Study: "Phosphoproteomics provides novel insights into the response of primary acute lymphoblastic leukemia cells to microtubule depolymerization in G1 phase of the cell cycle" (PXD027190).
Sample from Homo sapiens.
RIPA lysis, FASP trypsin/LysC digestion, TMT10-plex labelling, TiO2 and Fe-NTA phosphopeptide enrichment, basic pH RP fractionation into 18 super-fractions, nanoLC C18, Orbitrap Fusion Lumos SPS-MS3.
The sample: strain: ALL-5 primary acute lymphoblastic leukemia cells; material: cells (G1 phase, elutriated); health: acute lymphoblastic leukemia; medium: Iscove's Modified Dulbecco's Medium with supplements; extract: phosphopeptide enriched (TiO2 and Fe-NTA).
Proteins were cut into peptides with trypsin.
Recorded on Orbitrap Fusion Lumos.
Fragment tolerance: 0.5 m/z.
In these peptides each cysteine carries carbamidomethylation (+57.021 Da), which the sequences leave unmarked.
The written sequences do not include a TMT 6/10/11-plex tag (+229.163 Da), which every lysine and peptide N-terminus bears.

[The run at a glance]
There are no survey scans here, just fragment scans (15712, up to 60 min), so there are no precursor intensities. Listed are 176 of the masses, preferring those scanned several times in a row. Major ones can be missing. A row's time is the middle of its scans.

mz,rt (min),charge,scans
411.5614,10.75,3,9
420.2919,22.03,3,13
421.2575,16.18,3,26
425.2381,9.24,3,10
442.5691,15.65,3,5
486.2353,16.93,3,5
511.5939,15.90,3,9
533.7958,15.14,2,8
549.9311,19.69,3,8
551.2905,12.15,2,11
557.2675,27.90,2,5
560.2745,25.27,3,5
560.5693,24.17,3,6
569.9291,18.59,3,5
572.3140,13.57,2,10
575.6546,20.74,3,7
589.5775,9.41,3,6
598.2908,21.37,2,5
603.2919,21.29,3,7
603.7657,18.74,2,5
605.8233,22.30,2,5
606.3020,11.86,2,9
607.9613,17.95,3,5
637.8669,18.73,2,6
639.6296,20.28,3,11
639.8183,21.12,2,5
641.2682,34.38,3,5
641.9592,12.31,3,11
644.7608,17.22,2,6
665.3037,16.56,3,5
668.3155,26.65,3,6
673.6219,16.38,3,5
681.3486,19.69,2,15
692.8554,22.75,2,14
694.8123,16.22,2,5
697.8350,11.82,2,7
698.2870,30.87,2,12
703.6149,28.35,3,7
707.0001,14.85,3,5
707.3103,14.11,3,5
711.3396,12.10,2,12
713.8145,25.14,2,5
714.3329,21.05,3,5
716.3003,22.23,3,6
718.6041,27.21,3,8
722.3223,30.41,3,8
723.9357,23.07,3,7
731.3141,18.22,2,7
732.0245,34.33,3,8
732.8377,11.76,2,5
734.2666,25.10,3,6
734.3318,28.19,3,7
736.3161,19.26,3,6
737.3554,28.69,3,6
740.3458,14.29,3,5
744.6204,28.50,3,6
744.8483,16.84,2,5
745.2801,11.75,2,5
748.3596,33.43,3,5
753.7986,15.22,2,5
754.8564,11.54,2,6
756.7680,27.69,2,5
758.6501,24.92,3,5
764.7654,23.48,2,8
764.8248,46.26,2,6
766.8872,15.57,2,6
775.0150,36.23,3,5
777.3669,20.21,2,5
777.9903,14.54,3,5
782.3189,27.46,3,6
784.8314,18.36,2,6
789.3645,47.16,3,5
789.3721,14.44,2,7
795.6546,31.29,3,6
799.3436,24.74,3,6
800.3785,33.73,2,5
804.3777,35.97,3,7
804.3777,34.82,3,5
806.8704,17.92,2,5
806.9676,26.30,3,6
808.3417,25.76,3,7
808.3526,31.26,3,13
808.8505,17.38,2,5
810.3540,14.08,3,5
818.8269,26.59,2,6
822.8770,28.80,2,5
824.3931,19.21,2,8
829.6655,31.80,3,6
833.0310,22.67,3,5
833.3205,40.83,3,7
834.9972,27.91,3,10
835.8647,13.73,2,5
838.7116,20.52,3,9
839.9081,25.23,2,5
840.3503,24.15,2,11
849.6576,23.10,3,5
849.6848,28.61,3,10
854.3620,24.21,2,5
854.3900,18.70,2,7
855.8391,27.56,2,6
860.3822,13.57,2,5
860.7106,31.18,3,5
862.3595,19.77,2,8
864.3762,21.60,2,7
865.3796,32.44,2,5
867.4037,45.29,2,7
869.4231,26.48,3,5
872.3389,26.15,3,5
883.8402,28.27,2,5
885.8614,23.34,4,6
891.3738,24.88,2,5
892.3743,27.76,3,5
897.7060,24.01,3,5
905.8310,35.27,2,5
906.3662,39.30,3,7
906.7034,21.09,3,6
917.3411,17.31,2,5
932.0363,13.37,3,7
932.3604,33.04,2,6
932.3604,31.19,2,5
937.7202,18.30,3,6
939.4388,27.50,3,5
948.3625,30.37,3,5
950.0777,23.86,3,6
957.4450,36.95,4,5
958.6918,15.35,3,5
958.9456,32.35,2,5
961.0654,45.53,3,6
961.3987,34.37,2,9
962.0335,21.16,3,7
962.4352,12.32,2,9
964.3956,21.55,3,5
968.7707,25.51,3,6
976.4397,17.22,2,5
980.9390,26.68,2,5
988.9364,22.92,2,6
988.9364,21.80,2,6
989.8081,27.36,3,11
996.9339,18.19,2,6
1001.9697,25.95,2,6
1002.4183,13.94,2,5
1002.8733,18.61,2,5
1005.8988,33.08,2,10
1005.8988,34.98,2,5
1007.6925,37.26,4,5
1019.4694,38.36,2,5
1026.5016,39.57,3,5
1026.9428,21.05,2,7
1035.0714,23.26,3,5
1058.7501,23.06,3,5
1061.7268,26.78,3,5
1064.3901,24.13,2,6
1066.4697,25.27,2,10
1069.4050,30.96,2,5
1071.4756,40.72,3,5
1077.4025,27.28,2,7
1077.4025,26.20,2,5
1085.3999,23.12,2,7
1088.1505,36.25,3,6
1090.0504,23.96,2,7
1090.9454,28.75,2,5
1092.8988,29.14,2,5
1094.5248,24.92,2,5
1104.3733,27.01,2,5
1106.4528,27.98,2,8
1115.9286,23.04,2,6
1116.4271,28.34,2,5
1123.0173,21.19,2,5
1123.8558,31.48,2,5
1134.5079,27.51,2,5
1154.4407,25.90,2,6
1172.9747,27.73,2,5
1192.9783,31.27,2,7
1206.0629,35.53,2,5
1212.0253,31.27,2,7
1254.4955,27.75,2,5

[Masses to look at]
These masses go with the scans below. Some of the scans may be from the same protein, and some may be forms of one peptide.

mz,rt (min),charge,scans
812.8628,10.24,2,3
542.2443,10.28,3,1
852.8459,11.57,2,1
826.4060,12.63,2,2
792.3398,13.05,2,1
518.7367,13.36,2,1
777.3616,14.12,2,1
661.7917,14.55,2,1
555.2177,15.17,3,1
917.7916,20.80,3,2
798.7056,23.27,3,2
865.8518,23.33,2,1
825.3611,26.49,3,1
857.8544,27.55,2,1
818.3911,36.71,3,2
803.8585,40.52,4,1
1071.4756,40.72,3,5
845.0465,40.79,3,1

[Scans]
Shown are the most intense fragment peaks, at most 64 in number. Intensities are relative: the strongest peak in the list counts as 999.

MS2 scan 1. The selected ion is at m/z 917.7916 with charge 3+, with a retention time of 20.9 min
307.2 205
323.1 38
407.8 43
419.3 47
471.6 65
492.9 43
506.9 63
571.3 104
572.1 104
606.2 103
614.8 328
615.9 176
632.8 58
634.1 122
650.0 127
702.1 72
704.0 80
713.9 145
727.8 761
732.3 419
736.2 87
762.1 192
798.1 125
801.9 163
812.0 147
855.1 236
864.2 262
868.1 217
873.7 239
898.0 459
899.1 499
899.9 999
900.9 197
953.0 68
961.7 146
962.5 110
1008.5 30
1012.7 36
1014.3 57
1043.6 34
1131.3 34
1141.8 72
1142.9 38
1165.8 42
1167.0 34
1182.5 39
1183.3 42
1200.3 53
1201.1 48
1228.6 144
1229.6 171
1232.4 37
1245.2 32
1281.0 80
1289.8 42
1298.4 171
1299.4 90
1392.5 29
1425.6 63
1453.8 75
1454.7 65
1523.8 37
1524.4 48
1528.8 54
Best hit: KLIAGAESPQPASGSS[+79.9663]PSEEDR
Estimated confidence: 0.85
Also possible: KLIAGAESPQPASGS[+79.9663]SPSEEDR (0.10)
From: Protein kinase C epsilon type (PRKCE, Q02156)
Labelled peaks (first sequence):
419.3  y3
506.9  b6++
571.3  b7++
614.8  b8++
650.0  y12++
713.9  y13++
727.8  b10++
732.3  y6
762.1  y14++
855.1  b13++
899.1  y7
961.7  b16-H3PO4++
1012.7  b6
1141.8  b7
1142.9  b7 isotope
1167.0  b19++
1182.5  b20-H3PO4++
1200.3  y12-H3PO4
1228.6  b8
1298.4  y12
1299.4  y12 isotope
1453.8  b10
1454.7  b10 isotope

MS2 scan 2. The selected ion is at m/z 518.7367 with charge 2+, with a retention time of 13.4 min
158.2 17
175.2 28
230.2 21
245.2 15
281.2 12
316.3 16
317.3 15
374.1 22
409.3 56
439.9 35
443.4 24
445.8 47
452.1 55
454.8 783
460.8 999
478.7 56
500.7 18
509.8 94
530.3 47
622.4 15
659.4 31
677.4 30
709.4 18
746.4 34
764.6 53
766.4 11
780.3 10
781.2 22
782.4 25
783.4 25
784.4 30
Best hit: SGSS[+79.9663]FSR
Estimated confidence: 0.55
Also possible: SGS[+79.9663]SFSR (0.35)
From: Phosphatidylinositol 4-phosphate 5-kinase type-1 alpha (PIP5K1A, Q99755)
Labelled peaks (first sequence):
175.2  y1
374.1  b2
409.3  y3
443.4  b3-H2O
509.8  p-H2O++
530.3  b4-H3PO4
622.4  y6-H3PO4
677.4  b5-H3PO4
764.6  b6-H3PO4

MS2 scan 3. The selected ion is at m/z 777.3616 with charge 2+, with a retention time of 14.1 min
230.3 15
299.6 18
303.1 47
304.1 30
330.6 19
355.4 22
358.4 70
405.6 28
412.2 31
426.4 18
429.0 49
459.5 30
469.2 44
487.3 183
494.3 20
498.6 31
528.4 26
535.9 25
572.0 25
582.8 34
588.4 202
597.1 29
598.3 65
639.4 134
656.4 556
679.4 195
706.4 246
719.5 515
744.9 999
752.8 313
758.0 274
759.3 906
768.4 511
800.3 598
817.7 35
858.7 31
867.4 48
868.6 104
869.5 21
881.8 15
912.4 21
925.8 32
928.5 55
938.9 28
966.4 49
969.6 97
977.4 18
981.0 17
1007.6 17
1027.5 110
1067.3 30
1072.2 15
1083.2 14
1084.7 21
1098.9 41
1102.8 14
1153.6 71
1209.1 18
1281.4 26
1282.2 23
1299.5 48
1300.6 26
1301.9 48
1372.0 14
Best hit: QETPDQVGS[+79.9663]QR
Estimated confidence: 0.99
From: Protein kinase C epsilon type (PRKCE, Q02156)
Labelled peaks:
303.1  y2
469.2  b2-H2O
487.3  b2
528.4  y5-H3PO4
588.4  b3
656.4  y6-H3PO4
768.4  p-H2O++
800.3  b5
868.6  y8-H3PO4
869.5  y8-H3PO4 isotope
928.5  b6
966.4  y8
969.6  y9-H3PO4
1027.5  b7
1067.3  y9
1084.7  b8
1153.6  b9-H3PO4

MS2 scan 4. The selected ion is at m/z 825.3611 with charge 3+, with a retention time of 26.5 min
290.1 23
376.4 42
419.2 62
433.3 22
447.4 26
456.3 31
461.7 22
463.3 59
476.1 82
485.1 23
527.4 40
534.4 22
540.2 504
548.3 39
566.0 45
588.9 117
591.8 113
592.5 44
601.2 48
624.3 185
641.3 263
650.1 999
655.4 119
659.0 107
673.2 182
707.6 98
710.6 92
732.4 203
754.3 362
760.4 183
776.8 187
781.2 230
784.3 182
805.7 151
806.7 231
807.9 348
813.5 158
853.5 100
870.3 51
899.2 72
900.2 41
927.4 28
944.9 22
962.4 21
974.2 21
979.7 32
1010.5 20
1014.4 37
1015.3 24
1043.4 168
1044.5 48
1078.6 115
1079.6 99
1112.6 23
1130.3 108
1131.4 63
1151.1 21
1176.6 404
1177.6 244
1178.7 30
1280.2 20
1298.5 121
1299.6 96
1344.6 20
Relative to scan 1, this peptide measures about 277.29 Da lighter. Shared peaks include scan 1's y3, y6, y7, y12 and y12++. Moved by the same mass: that scan's b10 to 1176.6 (b9 here).
Best hit: LIAGAES[+79.9663]PQPASGSS[+79.9663]PSEEDR
Estimated confidence: 0.95
From: Protein kinase C epsilon type (PRKCE, Q02156)
Labelled peaks:
290.1  y2
419.2  y3
456.3  b2
527.4  b3
548.3  y4
624.3  b11-H3PO4++
650.1  y12++
655.4  b5
673.2  b11++
732.4  y6
853.5  b7-H3PO4
899.2  y7
900.2  y7 isotope
974.2  y18++
979.7  b18-H3PO4++
1043.4  y9
1044.5  y9 isotope
1078.6  b9-H3PO4
1079.6  b9-H3PO4 isotope
1130.3  y10
1131.4  y10 isotope
1176.6  b9
1177.6  b9 isotope
1298.5  y12
1299.6  y12 isotope
1344.6  b11

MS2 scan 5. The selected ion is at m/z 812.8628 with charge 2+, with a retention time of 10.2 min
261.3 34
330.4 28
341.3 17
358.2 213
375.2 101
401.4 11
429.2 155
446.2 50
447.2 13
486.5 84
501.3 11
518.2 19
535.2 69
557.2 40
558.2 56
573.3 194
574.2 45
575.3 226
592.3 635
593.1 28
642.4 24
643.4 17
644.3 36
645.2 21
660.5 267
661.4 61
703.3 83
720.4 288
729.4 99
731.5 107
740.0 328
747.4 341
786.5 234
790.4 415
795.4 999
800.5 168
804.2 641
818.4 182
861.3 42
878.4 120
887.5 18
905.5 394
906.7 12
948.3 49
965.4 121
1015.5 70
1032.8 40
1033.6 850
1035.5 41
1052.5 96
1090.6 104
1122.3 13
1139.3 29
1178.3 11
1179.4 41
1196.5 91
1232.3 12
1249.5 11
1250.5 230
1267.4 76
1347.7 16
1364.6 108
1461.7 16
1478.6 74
Best hit: QAGSSSASQGCNNQ
Estimated confidence: 0.99
From: MAP kinase-activated protein kinase 3 (MAPKAPK3, Q16644)
Labelled peaks:
261.3  y2
330.4  a1
358.2  b1 or y3-NH3
375.2  y3
429.2  b2
486.5  b3
518.2  y4-NH3
535.2  y4
573.3  b4
575.3  y5-NH3
592.3  y5
593.1  y5 isotope
642.4  b5-H2O
660.5  b5
661.4  b5 isotope
703.3  y6-NH3
720.4  y6
729.4  b6-H2O
747.4  b6
800.5  b7-H2O
804.2  p-H2O++
818.4  b7
861.3  y8-NH3
878.4  y8
887.5  b8-H2O
905.5  b8
906.7  b8 isotope
948.3  y9-NH3
965.4  y9
1015.5  b9-H2O
1033.6  b9
1035.5  y10-NH3
1052.5  y10
1090.6  b10
1179.4  y12-NH3
1196.5  y12
1249.5  y13-H2O
1250.5  b11 or y13-NH3
1267.4  y13
1364.6  b12
1478.6  b13

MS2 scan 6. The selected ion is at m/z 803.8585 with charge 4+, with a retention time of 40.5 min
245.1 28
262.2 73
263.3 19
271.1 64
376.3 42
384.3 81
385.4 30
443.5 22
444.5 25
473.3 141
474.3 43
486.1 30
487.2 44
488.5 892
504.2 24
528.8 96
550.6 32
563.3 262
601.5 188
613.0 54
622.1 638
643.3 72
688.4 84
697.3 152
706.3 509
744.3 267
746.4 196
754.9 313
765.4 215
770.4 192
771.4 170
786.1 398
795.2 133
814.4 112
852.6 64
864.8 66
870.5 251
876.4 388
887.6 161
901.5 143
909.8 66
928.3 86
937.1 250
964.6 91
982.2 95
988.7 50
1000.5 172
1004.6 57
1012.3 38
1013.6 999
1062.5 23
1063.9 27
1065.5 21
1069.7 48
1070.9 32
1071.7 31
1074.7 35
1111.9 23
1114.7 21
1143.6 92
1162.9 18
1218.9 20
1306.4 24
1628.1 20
Best hit: LLDLSDSTS[+79.9663]VAS[+79.9663]FPSADETDGNLPESR
Estimated confidence: 0.45
Also possible: LLDLSDS[+79.9663]TSVAS[+79.9663]FPSADETDGNLPESR (0.20); LLDLSDST[+79.9663]SVAS[+79.9663]FPSADETDGNLPESR (0.15); LLDLS[+79.9663]DSTSVAS[+79.9663]FPSADETDGNLPESR (0.05)
From: Rho-associated protein kinase 1 (ROCK1, Q13464)
Labelled peaks (first sequence):
262.2  y2
444.5  y8++
488.5  y4
601.5  y5
744.3  y14++
814.4  b13-H3PO4++
852.6  y16-H3PO4++
870.5  y8-NH3
887.6  y8
901.5  y16++
928.3  y17-H2O++
937.1  y17++
982.2  b16-H2O++
988.7  y9
1074.7  b8
1114.7  b19-H3PO4++
1143.6  b9-H3PO4
1628.1  b13-H3PO4

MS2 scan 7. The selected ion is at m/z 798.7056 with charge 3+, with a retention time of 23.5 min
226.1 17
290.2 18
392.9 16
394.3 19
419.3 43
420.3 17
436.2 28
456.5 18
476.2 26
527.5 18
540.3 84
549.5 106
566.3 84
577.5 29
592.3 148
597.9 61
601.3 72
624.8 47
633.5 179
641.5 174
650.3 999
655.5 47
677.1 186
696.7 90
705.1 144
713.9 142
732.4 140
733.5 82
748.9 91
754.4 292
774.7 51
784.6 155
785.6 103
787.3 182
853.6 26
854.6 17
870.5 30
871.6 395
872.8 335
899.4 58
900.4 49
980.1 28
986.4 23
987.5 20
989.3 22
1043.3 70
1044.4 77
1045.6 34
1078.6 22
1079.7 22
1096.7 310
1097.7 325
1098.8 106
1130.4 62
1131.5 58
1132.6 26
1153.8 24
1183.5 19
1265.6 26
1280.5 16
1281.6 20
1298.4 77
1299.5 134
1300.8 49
Relative to scan 4, the neutral mass is about 79.97 Da lighter. Shared peaks include scan 4's b5, y2, y3, y6, y7, y9, y10 and y12. Shifted by that mass: that scan's b9 to 1096.7.
Best hit: LIAGAESPQPASGSS[+79.9663]PSEEDR
Estimated confidence: 0.95
From: Protein kinase C epsilon type (PRKCE, Q02156)
Labelled peaks:
290.2  y2
419.3  y3
456.5  b2
527.5  b3
592.3  y11-H2O++
655.5  b5
705.1  b13++ or y13-H2O++
713.9  y13++
732.4  y6
733.5  y6 isotope
784.6  b6
853.6  b7-H2O
854.6  b7-H2O isotope
870.5  y16++
871.6  b7
899.4  y7
986.4  y8
1043.3  y9
1078.6  b9-H2O
1079.7  b9-NH3
1096.7  b9
1130.4  y10
1298.4  y12

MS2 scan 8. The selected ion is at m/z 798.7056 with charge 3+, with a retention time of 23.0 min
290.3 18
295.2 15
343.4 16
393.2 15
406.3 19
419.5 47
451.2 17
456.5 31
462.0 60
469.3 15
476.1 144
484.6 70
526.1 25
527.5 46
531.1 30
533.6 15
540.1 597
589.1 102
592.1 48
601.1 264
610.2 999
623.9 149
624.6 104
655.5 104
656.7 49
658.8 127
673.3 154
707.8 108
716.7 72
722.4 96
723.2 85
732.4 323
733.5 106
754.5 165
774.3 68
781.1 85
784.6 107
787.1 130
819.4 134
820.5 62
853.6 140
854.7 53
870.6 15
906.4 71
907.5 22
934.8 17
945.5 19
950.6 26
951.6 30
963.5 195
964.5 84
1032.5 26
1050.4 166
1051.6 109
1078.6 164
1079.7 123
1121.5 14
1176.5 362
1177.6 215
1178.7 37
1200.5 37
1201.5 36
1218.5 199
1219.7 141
The same precursor as scan 7 and at about the same time. A modification may sit on another residue here, which would move the fragments between the two sites. The peaks in common include scan 7's b2, b3, b5, b6 and y6.
Best hit: LIAGAES[+79.9663]PQPASGSSPSEEDR
Estimated confidence: 0.99
From: Protein kinase C epsilon type (PRKCE, Q02156)
Labelled peaks:
456.5  b2
526.1  y10++
527.5  b3
540.1  b9-H3PO4++
610.2  y12++
623.9  b11-H3PO4++
655.5  b5
656.7  b5 isotope
673.3  b11++
716.7  b12++
722.4  y14++
732.4  y6
733.5  y6 isotope
784.6  b6
819.4  y7
820.5  y7 isotope
853.6  b7-H3PO4
854.7  b7-H3PO4 isotope
906.4  y8
907.5  y8 isotope
950.6  b8-H3PO4
951.6  b7
963.5  y9
964.5  y9 isotope
1032.5  y10-H2O
1050.4  y10
1051.6  y10 isotope
1078.6  b9-H3PO4
1079.7  b9-H3PO4 isotope
1121.5  y11
1176.5  b9
1177.6  b9 isotope
1200.5  y12-H2O
1218.5  y12
1219.7  y12 isotope

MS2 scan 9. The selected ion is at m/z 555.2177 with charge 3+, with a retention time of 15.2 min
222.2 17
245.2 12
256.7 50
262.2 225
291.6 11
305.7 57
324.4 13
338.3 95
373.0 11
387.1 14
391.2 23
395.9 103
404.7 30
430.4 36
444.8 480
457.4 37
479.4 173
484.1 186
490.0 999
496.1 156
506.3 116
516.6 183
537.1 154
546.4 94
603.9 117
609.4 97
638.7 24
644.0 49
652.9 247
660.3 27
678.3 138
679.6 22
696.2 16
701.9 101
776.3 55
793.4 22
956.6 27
Best hit: GRS[+79.9663]YDS[+79.9663]SMESR
Estimated confidence: 0.90
Also possible: GRS[+79.9663]YDSS[+79.9663]MESR (0.10)
From: Pre-mRNA-splicing factor CWC22 homolog (CWC22, Q9HCG8)
Labelled peaks (first sequence):
256.7  b3-H3PO4++
262.2  y2
338.3  b4-H3PO4++
391.2  y3
395.9  b5-H3PO4++
444.8  b5++
479.4  b6-H3PO4++
609.4  y5
652.9  b9-H3PO4++
678.3  y6-H3PO4
701.9  b9++
776.3  y6
793.4  y7-H3PO4
956.6  y8-H3PO4

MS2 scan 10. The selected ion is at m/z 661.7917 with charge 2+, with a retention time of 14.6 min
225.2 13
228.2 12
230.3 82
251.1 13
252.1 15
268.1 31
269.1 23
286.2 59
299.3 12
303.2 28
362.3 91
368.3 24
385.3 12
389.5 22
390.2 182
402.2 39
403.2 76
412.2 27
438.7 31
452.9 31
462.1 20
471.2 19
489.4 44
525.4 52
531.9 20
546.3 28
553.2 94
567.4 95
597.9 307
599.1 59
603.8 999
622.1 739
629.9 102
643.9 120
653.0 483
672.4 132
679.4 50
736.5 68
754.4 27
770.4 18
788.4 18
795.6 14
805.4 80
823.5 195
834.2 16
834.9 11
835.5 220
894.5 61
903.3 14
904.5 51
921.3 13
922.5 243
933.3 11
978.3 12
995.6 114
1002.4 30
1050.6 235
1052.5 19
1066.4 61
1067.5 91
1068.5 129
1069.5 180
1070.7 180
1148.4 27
Best hit: CYS[+79.9663]GGSVQR
Estimated confidence: 0.99
From: Protein FAM53B (FAM53B, Q14153)
Labelled peaks:
286.2  y2-NH3
303.2  y2
362.3  a1
390.2  b1
402.2  y3
489.4  y4
525.4  a2
546.3  y5
553.2  b2
603.8  y6
622.1  b3-H3PO4
653.0  p-H2O++
672.4  y7-H3PO4
679.4  b4-H3PO4
736.5  b5-H3PO4
823.5  b6-H3PO4
835.5  y8-H3PO4
921.3  b6
922.5  b7-H3PO4
1002.4  b7-H2O
1050.6  b8-H3PO4
1148.4  b8

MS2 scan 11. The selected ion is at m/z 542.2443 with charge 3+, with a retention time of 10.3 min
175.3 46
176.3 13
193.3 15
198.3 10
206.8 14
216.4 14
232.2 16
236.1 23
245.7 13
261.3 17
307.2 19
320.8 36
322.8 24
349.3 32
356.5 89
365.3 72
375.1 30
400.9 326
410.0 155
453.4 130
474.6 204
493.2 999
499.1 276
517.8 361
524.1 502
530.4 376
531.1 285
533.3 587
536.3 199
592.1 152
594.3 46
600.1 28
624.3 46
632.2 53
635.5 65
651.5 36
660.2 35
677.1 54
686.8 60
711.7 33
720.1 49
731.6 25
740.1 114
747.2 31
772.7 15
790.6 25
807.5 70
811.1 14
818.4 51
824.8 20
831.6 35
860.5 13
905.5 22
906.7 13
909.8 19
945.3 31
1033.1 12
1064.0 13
Same neutral mass as scan 5, in a different charge state and at about the same time. The peaks in common include scan 5's b5, b6, b7, b8, y3, y5 and y6.
Best hit: QAGSSSASQGCNNQ
Estimated confidence: 0.99
From: MAP kinase-activated protein kinase 3 (MAPKAPK3, Q16644)
Labelled peaks:
375.1  y3
400.9  b7-H2O++
410.0  b7++
453.4  b8++
536.3  p-H2O+++
592.1  y5
660.2  b5
720.1  y6
740.1  b13++
747.2  b6
818.4  b7
905.5  b8
906.7  b8 isotope

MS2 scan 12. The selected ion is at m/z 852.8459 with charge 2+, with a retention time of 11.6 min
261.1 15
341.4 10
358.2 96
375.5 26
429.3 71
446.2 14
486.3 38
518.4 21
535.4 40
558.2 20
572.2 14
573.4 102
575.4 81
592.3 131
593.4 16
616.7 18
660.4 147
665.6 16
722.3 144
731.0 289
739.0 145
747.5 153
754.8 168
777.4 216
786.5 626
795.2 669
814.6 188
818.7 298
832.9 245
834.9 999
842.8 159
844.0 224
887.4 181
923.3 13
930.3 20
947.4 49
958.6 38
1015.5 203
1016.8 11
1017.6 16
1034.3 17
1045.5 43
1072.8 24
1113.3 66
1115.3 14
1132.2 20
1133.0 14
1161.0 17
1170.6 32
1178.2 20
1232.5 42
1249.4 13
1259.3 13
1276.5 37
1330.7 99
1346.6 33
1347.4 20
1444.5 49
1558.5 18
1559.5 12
Relative to scan 11, the neutral mass is about 79.97 Da heavier. The peaks in common include that scan's b5, b6, b7, y3 and y5.
Best hit: QAGSSSAS[+79.9663]QGCNNQ
Estimated confidence: 0.85
Also possible: QAGSSS[+79.9663]ASQGCNNQ (0.10)
From: MAP kinase-activated protein kinase 3 (MAPKAPK3, Q16644)
Labelled peaks (first sequence):
261.1  y2
358.2  b1
375.5  y3
429.3  b2
486.3  b3
518.4  y4-NH3
535.4  y4
573.4  b4
575.4  y5-NH3
592.3  y5
593.4  y5 isotope
660.4  b5
747.5  b6
818.7  b7
844.0  p-H2O++
887.4  y7
947.4  y9-H3PO4
958.6  y8
1015.5  b9-H3PO4
1034.3  y10-H3PO4
1045.5  y9
1072.8  b10-H3PO4
1113.3  b9
1170.6  b10
1232.5  b11-H3PO4
1249.4  y13-H3PO4
1276.5  y12
1330.7  b11
1346.6  b12-H3PO4
1444.5  b12

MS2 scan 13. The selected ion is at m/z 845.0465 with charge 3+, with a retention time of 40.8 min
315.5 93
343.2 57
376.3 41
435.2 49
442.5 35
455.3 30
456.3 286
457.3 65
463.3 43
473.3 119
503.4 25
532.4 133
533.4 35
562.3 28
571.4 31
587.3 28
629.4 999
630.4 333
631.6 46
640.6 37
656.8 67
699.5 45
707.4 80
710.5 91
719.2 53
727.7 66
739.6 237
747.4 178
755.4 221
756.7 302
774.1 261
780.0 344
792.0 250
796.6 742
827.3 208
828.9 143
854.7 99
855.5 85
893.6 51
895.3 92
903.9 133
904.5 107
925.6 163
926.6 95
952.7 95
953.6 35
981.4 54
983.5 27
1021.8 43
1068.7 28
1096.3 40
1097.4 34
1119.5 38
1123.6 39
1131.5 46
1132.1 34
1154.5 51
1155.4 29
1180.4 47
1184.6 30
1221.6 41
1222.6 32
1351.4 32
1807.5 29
Best hit: LLPSVWS[+79.9663]ESEDGAGS[+79.9663]PPPYR
Estimated confidence: 0.80
Also possible: LLPSVWSES[+79.9663]EDGAGS[+79.9663]PPPYR (0.15)
From: Methyl-CpG-binding domain protein 1 (MBD1, Q9UIS9)
Labelled peaks (first sequence):
315.5  y5++
343.2  b1
435.2  y3
442.5  y9-H3PO4++
456.3  b2
457.3  b2 isotope
532.4  y4
533.4  y4 isotope
629.4  y5
630.4  y5 isotope
640.6  b4
656.8  y12++
710.5  b10-H2O++
739.6  b5
755.4  y7-H3PO4
756.7  b12-H3PO4++
792.0  b13-H3PO4++
796.6  b12-H2O++ or y6
903.9  b15-H3PO4++
925.6  b6
926.6  b6 isotope
952.7  b16-H3PO4++
981.4  y9
1123.6  b8-H3PO4
1221.6  b8
1222.6  b8 isotope

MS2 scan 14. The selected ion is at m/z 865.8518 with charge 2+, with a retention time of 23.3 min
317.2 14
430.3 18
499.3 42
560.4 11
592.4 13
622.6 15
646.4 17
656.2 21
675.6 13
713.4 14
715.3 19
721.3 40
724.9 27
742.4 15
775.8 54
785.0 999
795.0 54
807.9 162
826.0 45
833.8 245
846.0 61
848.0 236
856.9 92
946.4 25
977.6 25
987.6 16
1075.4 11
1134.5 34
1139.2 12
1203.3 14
Best hit: SLS[+79.9663]FSDEM[+15.9949]SSCR
Estimated confidence: 0.98
From: Protein FAM53B (FAM53B, Q14153)
Labelled peaks:
430.3  b2
499.3  b3-H3PO4
646.4  b4-H3PO4
656.2  y5
856.9  p-H2O++
946.4  b6
977.6  b7-H3PO4
1134.5  y9

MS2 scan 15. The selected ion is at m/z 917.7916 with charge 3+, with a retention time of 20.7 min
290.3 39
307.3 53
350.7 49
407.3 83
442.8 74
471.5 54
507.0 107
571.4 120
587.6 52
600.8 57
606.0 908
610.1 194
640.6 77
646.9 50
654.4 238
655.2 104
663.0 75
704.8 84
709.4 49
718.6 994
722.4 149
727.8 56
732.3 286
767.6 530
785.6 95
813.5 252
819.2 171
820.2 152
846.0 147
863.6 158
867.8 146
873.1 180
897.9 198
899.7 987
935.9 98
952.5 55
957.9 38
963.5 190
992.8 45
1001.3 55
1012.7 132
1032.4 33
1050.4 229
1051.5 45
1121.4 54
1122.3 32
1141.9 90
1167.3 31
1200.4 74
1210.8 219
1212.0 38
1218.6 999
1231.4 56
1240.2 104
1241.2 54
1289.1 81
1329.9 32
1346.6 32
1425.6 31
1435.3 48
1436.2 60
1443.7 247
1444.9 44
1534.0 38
The same precursor as scan 1 and at about the same time. A modification may sit on another residue here, which would move the fragments between the two sites. The peaks in common include scan 1's b6, b6++, b7++, b19++ and y6.
Best hit: KLIAGAES[+79.9663]PQPASGSSPSEEDR
Estimated confidence: 0.99
From: Protein kinase C epsilon type (PRKCE, Q02156)
Labelled peaks:
350.7  b2++
407.3  b3++
442.8  b4++
471.5  b5++
507.0  b6++
571.4  b7++
587.6  b1
600.8  y12-H2O++
606.0  b8-H3PO4++
610.1  y12++
654.4  b9-H3PO4++
718.6  b10-H3PO4++
722.4  y14++
732.3  y6
767.6  b10++
785.6  a3
813.5  b3
846.0  b13-H3PO4++
963.5  y9
1012.7  b6
1032.4  y10-H2O
1050.4  y10
1051.5  y10 isotope
1121.4  y11
1122.3  y11 isotope
1167.3  b19++
1210.8  b8-H3PO4
1218.6  y12
1240.2  b21-H3PO4++
1289.1  b21++
1346.6  y13
1443.7  y14
1444.9  y14 isotope
1534.0  b10

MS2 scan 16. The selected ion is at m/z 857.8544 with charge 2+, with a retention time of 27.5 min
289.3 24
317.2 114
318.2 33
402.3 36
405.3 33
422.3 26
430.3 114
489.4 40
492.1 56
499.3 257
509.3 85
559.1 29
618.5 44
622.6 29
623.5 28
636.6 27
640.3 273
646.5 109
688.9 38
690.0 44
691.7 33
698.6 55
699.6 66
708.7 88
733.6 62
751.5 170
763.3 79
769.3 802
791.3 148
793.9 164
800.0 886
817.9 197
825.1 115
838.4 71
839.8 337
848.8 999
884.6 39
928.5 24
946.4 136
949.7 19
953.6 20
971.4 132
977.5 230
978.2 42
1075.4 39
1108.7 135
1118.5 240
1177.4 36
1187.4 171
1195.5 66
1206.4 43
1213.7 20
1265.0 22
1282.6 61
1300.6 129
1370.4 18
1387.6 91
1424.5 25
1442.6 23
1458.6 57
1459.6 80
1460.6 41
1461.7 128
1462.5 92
Relative to scan 14, this peptide measures about 15.99 Da lighter. Recurring here: that scan's b2 and b6. Moved by the same mass: scan 14's y5 to 640.3, y9 to 1118.5.
Best hit: SLS[+79.9663]FSDEMSSCR
Estimated confidence: 0.98
From: Protein FAM53B (FAM53B, Q14153)
Labelled peaks:
289.3  a1
317.2  b1 or y2-H2O
402.3  a2
422.3  y3
430.3  b2
499.3  b3-H3PO4
509.3  y4
640.3  y5
646.5  b4-H3PO4
733.6  b5-H3PO4
769.3  y6
848.8  p-H2O++
928.5  b6-H2O
946.4  b6
971.4  y8
977.5  b7-H3PO4
1075.4  b7
1108.7  b8-H3PO4
1118.5  y9
1187.4  y10-H3PO4
1195.5  b9-H3PO4
1206.4  b8
1282.6  b10-H3PO4
1300.6  y11-H3PO4
1442.6  b11-H3PO4

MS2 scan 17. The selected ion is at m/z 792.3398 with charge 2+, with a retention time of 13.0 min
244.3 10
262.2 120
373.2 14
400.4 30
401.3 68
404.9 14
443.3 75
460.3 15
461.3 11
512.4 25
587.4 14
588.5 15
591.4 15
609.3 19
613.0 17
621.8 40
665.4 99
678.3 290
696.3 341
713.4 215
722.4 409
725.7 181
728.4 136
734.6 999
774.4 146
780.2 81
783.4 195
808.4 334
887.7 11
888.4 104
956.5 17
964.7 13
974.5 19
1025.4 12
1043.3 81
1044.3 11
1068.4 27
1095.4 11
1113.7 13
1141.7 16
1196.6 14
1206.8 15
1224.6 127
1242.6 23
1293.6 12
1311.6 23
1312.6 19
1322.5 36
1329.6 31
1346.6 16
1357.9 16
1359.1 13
Best hit: GRS[+79.9663]YDSSMESR
Estimated confidence: 0.80
Also possible: GRSYDSSMES[+79.9663]R (0.10); GRSYDS[+79.9663]SMESR (0.05)
From: Pre-mRNA-splicing factor CWC22 homolog (CWC22, Q9HCG8)
Labelled peaks (first sequence):
262.2  y2
443.3  b2
512.4  b3-H3PO4
678.3  y6-H2O
696.3  y6
783.4  p-H2O++
888.4  b5
1043.3  y9-H3PO4
1044.3  y9-H3PO4 isotope
1224.6  b9-H3PO4
1311.6  b10-H3PO4
1312.6  b10-H3PO4 isotope
1322.5  b9

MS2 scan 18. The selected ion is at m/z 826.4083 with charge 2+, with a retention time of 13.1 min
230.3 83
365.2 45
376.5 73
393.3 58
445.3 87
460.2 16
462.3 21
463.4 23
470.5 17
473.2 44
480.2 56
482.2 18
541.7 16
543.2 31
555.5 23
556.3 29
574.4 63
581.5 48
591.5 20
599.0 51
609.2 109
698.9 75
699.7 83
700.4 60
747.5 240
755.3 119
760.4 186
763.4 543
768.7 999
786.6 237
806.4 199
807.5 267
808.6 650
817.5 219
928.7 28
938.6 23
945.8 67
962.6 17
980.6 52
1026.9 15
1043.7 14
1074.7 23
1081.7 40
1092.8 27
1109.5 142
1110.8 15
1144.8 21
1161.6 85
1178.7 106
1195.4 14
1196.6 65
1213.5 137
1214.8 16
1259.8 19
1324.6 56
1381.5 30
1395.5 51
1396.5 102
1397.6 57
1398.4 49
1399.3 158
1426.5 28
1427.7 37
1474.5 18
Best hit: YSEQSRES[+79.9663]K
Estimated confidence: 0.99
From: Pre-mRNA-splicing factor CWC22 homolog (CWC22, Q9HCG8)
Labelled peaks:
365.2  a1
376.5  y1
393.3  b1
445.3  y2-H3PO4
462.3  b2-H2O
473.2  y6-H3PO4++
480.2  b2
543.2  y2
574.4  y3-H3PO4
591.5  b3-H2O
609.2  b3
806.4  b5-H2O
807.5  b5-NH3
962.6  b6-H2O
980.6  b6
1074.7  y7-H3PO4
1109.5  b7
1161.6  y8-H3PO4
1178.7  b8-H3PO4

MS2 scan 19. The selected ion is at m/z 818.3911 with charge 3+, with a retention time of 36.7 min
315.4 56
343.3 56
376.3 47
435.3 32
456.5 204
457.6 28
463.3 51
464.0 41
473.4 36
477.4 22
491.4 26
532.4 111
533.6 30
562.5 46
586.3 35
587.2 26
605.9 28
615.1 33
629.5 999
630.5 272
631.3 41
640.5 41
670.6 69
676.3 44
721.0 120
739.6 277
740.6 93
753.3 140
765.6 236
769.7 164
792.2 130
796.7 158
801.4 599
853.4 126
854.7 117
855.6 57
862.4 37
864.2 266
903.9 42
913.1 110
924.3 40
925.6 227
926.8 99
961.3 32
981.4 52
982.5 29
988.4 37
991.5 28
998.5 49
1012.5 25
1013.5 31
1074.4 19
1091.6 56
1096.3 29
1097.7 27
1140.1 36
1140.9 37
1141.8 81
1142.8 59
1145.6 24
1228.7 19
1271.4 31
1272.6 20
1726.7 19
Best hit: LLPSVWSESEDGAGS[+79.9663]PPPYR
Estimated confidence: 0.99
From: Methyl-CpG-binding domain protein 1 (MBD1, Q9UIS9)
Labelled peaks:
343.3  b1
435.3  y3
456.5  b2
457.6  b2 isotope
491.4  y9++
532.4  y4
629.5  y5
630.5  y5 isotope
640.5  b4
739.6  b5
740.6  b5 isotope
765.6  b12++
792.2  b13-H2O++
801.4  b13++
853.4  y7
864.2  b15-H3PO4++
925.6  b6
981.4  y9
982.5  y9 isotope
998.5  y10-H3PO4
1140.1  b19++
1141.8  b8
1142.8  b8 isotope
1228.7  b9

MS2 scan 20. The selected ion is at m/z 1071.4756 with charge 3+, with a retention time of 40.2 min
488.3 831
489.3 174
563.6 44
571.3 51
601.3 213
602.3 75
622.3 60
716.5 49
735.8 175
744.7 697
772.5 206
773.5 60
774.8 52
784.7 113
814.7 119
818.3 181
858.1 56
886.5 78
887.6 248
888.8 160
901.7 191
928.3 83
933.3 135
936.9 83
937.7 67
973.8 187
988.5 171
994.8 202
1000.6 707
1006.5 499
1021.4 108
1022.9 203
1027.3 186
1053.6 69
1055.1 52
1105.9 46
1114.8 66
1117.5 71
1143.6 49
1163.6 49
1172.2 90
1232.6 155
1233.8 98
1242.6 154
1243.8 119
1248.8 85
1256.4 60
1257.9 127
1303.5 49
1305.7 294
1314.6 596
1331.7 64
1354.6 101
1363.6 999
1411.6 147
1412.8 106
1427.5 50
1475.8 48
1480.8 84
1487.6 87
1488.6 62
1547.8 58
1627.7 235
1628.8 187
Best hit: LLDLSDSTS[+79.9663]VAS[+79.9663]FPSADETDGNLPESR
Estimated confidence: 0.20
Also possible: LLDLSDS[+79.9663]TSVAS[+79.9663]FPSADETDGNLPESR (0.20); LLDLS[+79.9663]DSTSVAS[+79.9663]FPSADETDGNLPESR (0.15); LLDLSDSTS[+79.9663]VASFPS[+79.9663]ADETDGNLPESR (0.10)
From: Rho-associated protein kinase 1 (ROCK1, Q13464), if the peptide is right
Labelled peaks (first sequence):
488.3  y4
489.3  y4 isotope
571.3  b3
601.3  y5
602.3  y5 isotope
744.7  y14++
772.5  y7
773.5  y7 isotope
814.7  b13-H3PO4++
818.3  y15++
886.5  b6
887.6  y8
901.7  y16++
936.9  y17++
988.5  y9
1117.5  y10
1143.6  b9-H3PO4
1163.6  b19++
1172.2  b20-H3PO4++
1232.6  y11
1257.9  b22-H3PO4++
1303.5  y12
1314.6  b23-H3PO4++
1363.6  b23++
1411.6  b24++ or b11
1480.8  b12-H3PO4
1487.6  y14
1488.6  y14 isotope

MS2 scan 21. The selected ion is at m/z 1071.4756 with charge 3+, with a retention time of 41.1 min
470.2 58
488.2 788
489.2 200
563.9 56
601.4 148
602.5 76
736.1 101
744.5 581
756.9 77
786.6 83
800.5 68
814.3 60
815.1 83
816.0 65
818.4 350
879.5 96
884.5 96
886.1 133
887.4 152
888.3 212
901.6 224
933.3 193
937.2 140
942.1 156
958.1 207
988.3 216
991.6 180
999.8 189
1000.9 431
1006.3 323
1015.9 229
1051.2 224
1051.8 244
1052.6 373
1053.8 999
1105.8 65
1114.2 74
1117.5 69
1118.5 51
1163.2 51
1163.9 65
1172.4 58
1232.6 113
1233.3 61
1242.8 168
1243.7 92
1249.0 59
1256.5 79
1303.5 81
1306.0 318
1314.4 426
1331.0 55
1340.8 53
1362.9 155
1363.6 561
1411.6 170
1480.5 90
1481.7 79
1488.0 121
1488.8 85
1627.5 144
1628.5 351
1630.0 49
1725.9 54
Best hit: LLDLSDS[+79.9663]TSVAS[+79.9663]FPSADETDGNLPESR
Estimated confidence: 0.40
Also possible: LLDLSDSTS[+79.9663]VAS[+79.9663]FPSADETDGNLPESR (0.20); LLDLS[+79.9663]DSTSVAS[+79.9663]FPSADETDGNLPESR (0.15); LLDLSDST[+79.9663]SVAS[+79.9663]FPSADETDGNLPESR (0.10)
From: Rho-associated protein kinase 1 (ROCK1, Q13464)
Labelled peaks (first sequence):
470.2  y4-H2O
488.2  y4
489.2  y4 isotope
601.4  y5
602.5  y5 isotope
744.5  y14++
814.3  b13-H3PO4++
818.4  y15++
887.4  y8
901.6  y16++
937.2  y17++
942.1  b16-H3PO4++
988.3  y9
999.8  b17-H3PO4++
1117.5  y10
1118.5  y10 isotope
1232.6  y11
1303.5  y12
1314.4  b23-H3PO4++
1340.8  b10
1362.9  b24-H3PO4++ or b23++
1411.6  b11 or b24++
1480.5  b12-H3PO4
1481.7  b12-H3PO4 isotope
1725.9  b13

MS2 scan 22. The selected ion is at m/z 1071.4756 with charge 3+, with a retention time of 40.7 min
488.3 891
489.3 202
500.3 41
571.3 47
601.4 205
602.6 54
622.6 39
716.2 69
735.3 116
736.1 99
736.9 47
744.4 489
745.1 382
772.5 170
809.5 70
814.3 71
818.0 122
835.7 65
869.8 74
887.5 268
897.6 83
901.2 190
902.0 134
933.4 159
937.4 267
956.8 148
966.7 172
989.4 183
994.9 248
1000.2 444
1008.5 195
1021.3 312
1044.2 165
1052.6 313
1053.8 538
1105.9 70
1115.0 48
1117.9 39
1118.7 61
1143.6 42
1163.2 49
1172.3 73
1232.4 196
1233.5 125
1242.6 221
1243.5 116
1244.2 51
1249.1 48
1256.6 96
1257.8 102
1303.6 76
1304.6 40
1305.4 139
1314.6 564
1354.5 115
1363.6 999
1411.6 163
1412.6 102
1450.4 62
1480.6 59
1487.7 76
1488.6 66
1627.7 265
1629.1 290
Best hit: LLDLS[+79.9663]DSTSVAS[+79.9663]FPSADETDGNLPESR
Estimated confidence: 0.55
Also possible: LLDLSDS[+79.9663]TSVAS[+79.9663]FPSADETDGNLPESR (0.20); LLDLSDSTS[+79.9663]VAS[+79.9663]FPSADETDGNLPESR (0.15)
From: Rho-associated protein kinase 1 (ROCK1, Q13464)
Labelled peaks (first sequence):
488.3  y4
489.3  y4 isotope
571.3  b3
601.4  y5
744.4  y14++
772.5  y7
814.3  b13-H3PO4++
818.0  y15++
887.5  y8
901.2  y16++
966.7  b6
1021.3  y19-H2O++
1053.8  b7
1143.6  b9-H3PO4
1172.3  b20-H3PO4++
1232.4  y11
1233.5  y11 isotope
1242.6  b10-H3PO4
1243.5  b10-H3PO4 isotope
1257.8  b22-H3PO4++
1303.6  y12
1304.6  y12 isotope
1314.6  b23-H3PO4++
1411.6  b24++ or b11
1480.6  b12-H3PO4
1487.7  y14
1488.6  y14 isotope
1627.7  b13-H3PO4

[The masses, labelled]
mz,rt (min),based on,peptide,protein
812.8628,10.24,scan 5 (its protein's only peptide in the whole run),QAGSSSASQGCNNQ,MAPKAPK3 (rests on one peptide)
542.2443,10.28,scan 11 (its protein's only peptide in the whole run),QAGSSSASQGCNNQ,MAPKAPK3 (rests on one peptide)
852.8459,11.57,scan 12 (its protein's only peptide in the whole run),QAGSSSAS[+79.9663]QGCNNQ (site uncertain),MAPKAPK3 (rests on one peptide)
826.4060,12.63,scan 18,YSEQSRES[+79.9663]K,CWC22
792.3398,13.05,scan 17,GRS[+79.9663]YDSSMESR (site uncertain),CWC22
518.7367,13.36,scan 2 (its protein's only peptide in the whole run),SGSS[+79.9663]FSR (site uncertain),PIP5K1A (rests on one peptide)
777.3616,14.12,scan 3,QETPDQVGS[+79.9663]QR,PRKCE
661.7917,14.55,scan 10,CYS[+79.9663]GGSVQR,FAM53B
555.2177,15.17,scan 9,GRS[+79.9663]YDS[+79.9663]SMESR (site uncertain),CWC22
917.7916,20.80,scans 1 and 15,KLIAGAES[+79.9663]PQPASGSSPSEEDR,PRKCE
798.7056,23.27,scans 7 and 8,LIAGAES[+79.9663]PQPASGSSPSEEDR,PRKCE
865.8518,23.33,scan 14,SLS[+79.9663]FSDEM[+15.9949]SSCR,FAM53B
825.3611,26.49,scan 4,LIAGAES[+79.9663]PQPASGSS[+79.9663]PSEEDR,PRKCE
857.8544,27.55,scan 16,SLS[+79.9663]FSDEMSSCR,FAM53B
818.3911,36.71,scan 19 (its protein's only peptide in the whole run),LLPSVWSESEDGAGS[+79.9663]PPPYR,MBD1 (rests on one peptide)
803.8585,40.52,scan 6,LLDLSDSTS[+79.9663]VAS[+79.9663]FPSADETDGNLPESR (site uncertain),ROCK1
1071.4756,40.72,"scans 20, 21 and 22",LLDLS[+79.9663]DSTSVAS[+79.9663]FPSADETDGNLPESR (site uncertain),ROCK1
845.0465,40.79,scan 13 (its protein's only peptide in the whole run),LLPSVWS[+79.9663]ESEDGAGS[+79.9663]PPPYR (site uncertain),MBD1 (rests on one peptide)

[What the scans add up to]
- Scans 1, 3, 4, 7, 8 and 15: 3 peptides of Protein kinase C epsilon type (PRKCE, Q02156). These scans cover residues 226-236 and 322-343 of its 737 residues.
- Scans 9, 17 and 18: 2 peptides of Pre-mRNA-splicing factor CWC22 homolog (CWC22, Q9HCG8). These scans cover residues 59-69 and 885-893 of its 908 residues.
- Scans 10, 14 and 16: 2 peptides of Protein FAM53B (FAM53B, Q14153). These scans cover residues 116-127 and 146-154 of its 422 residues.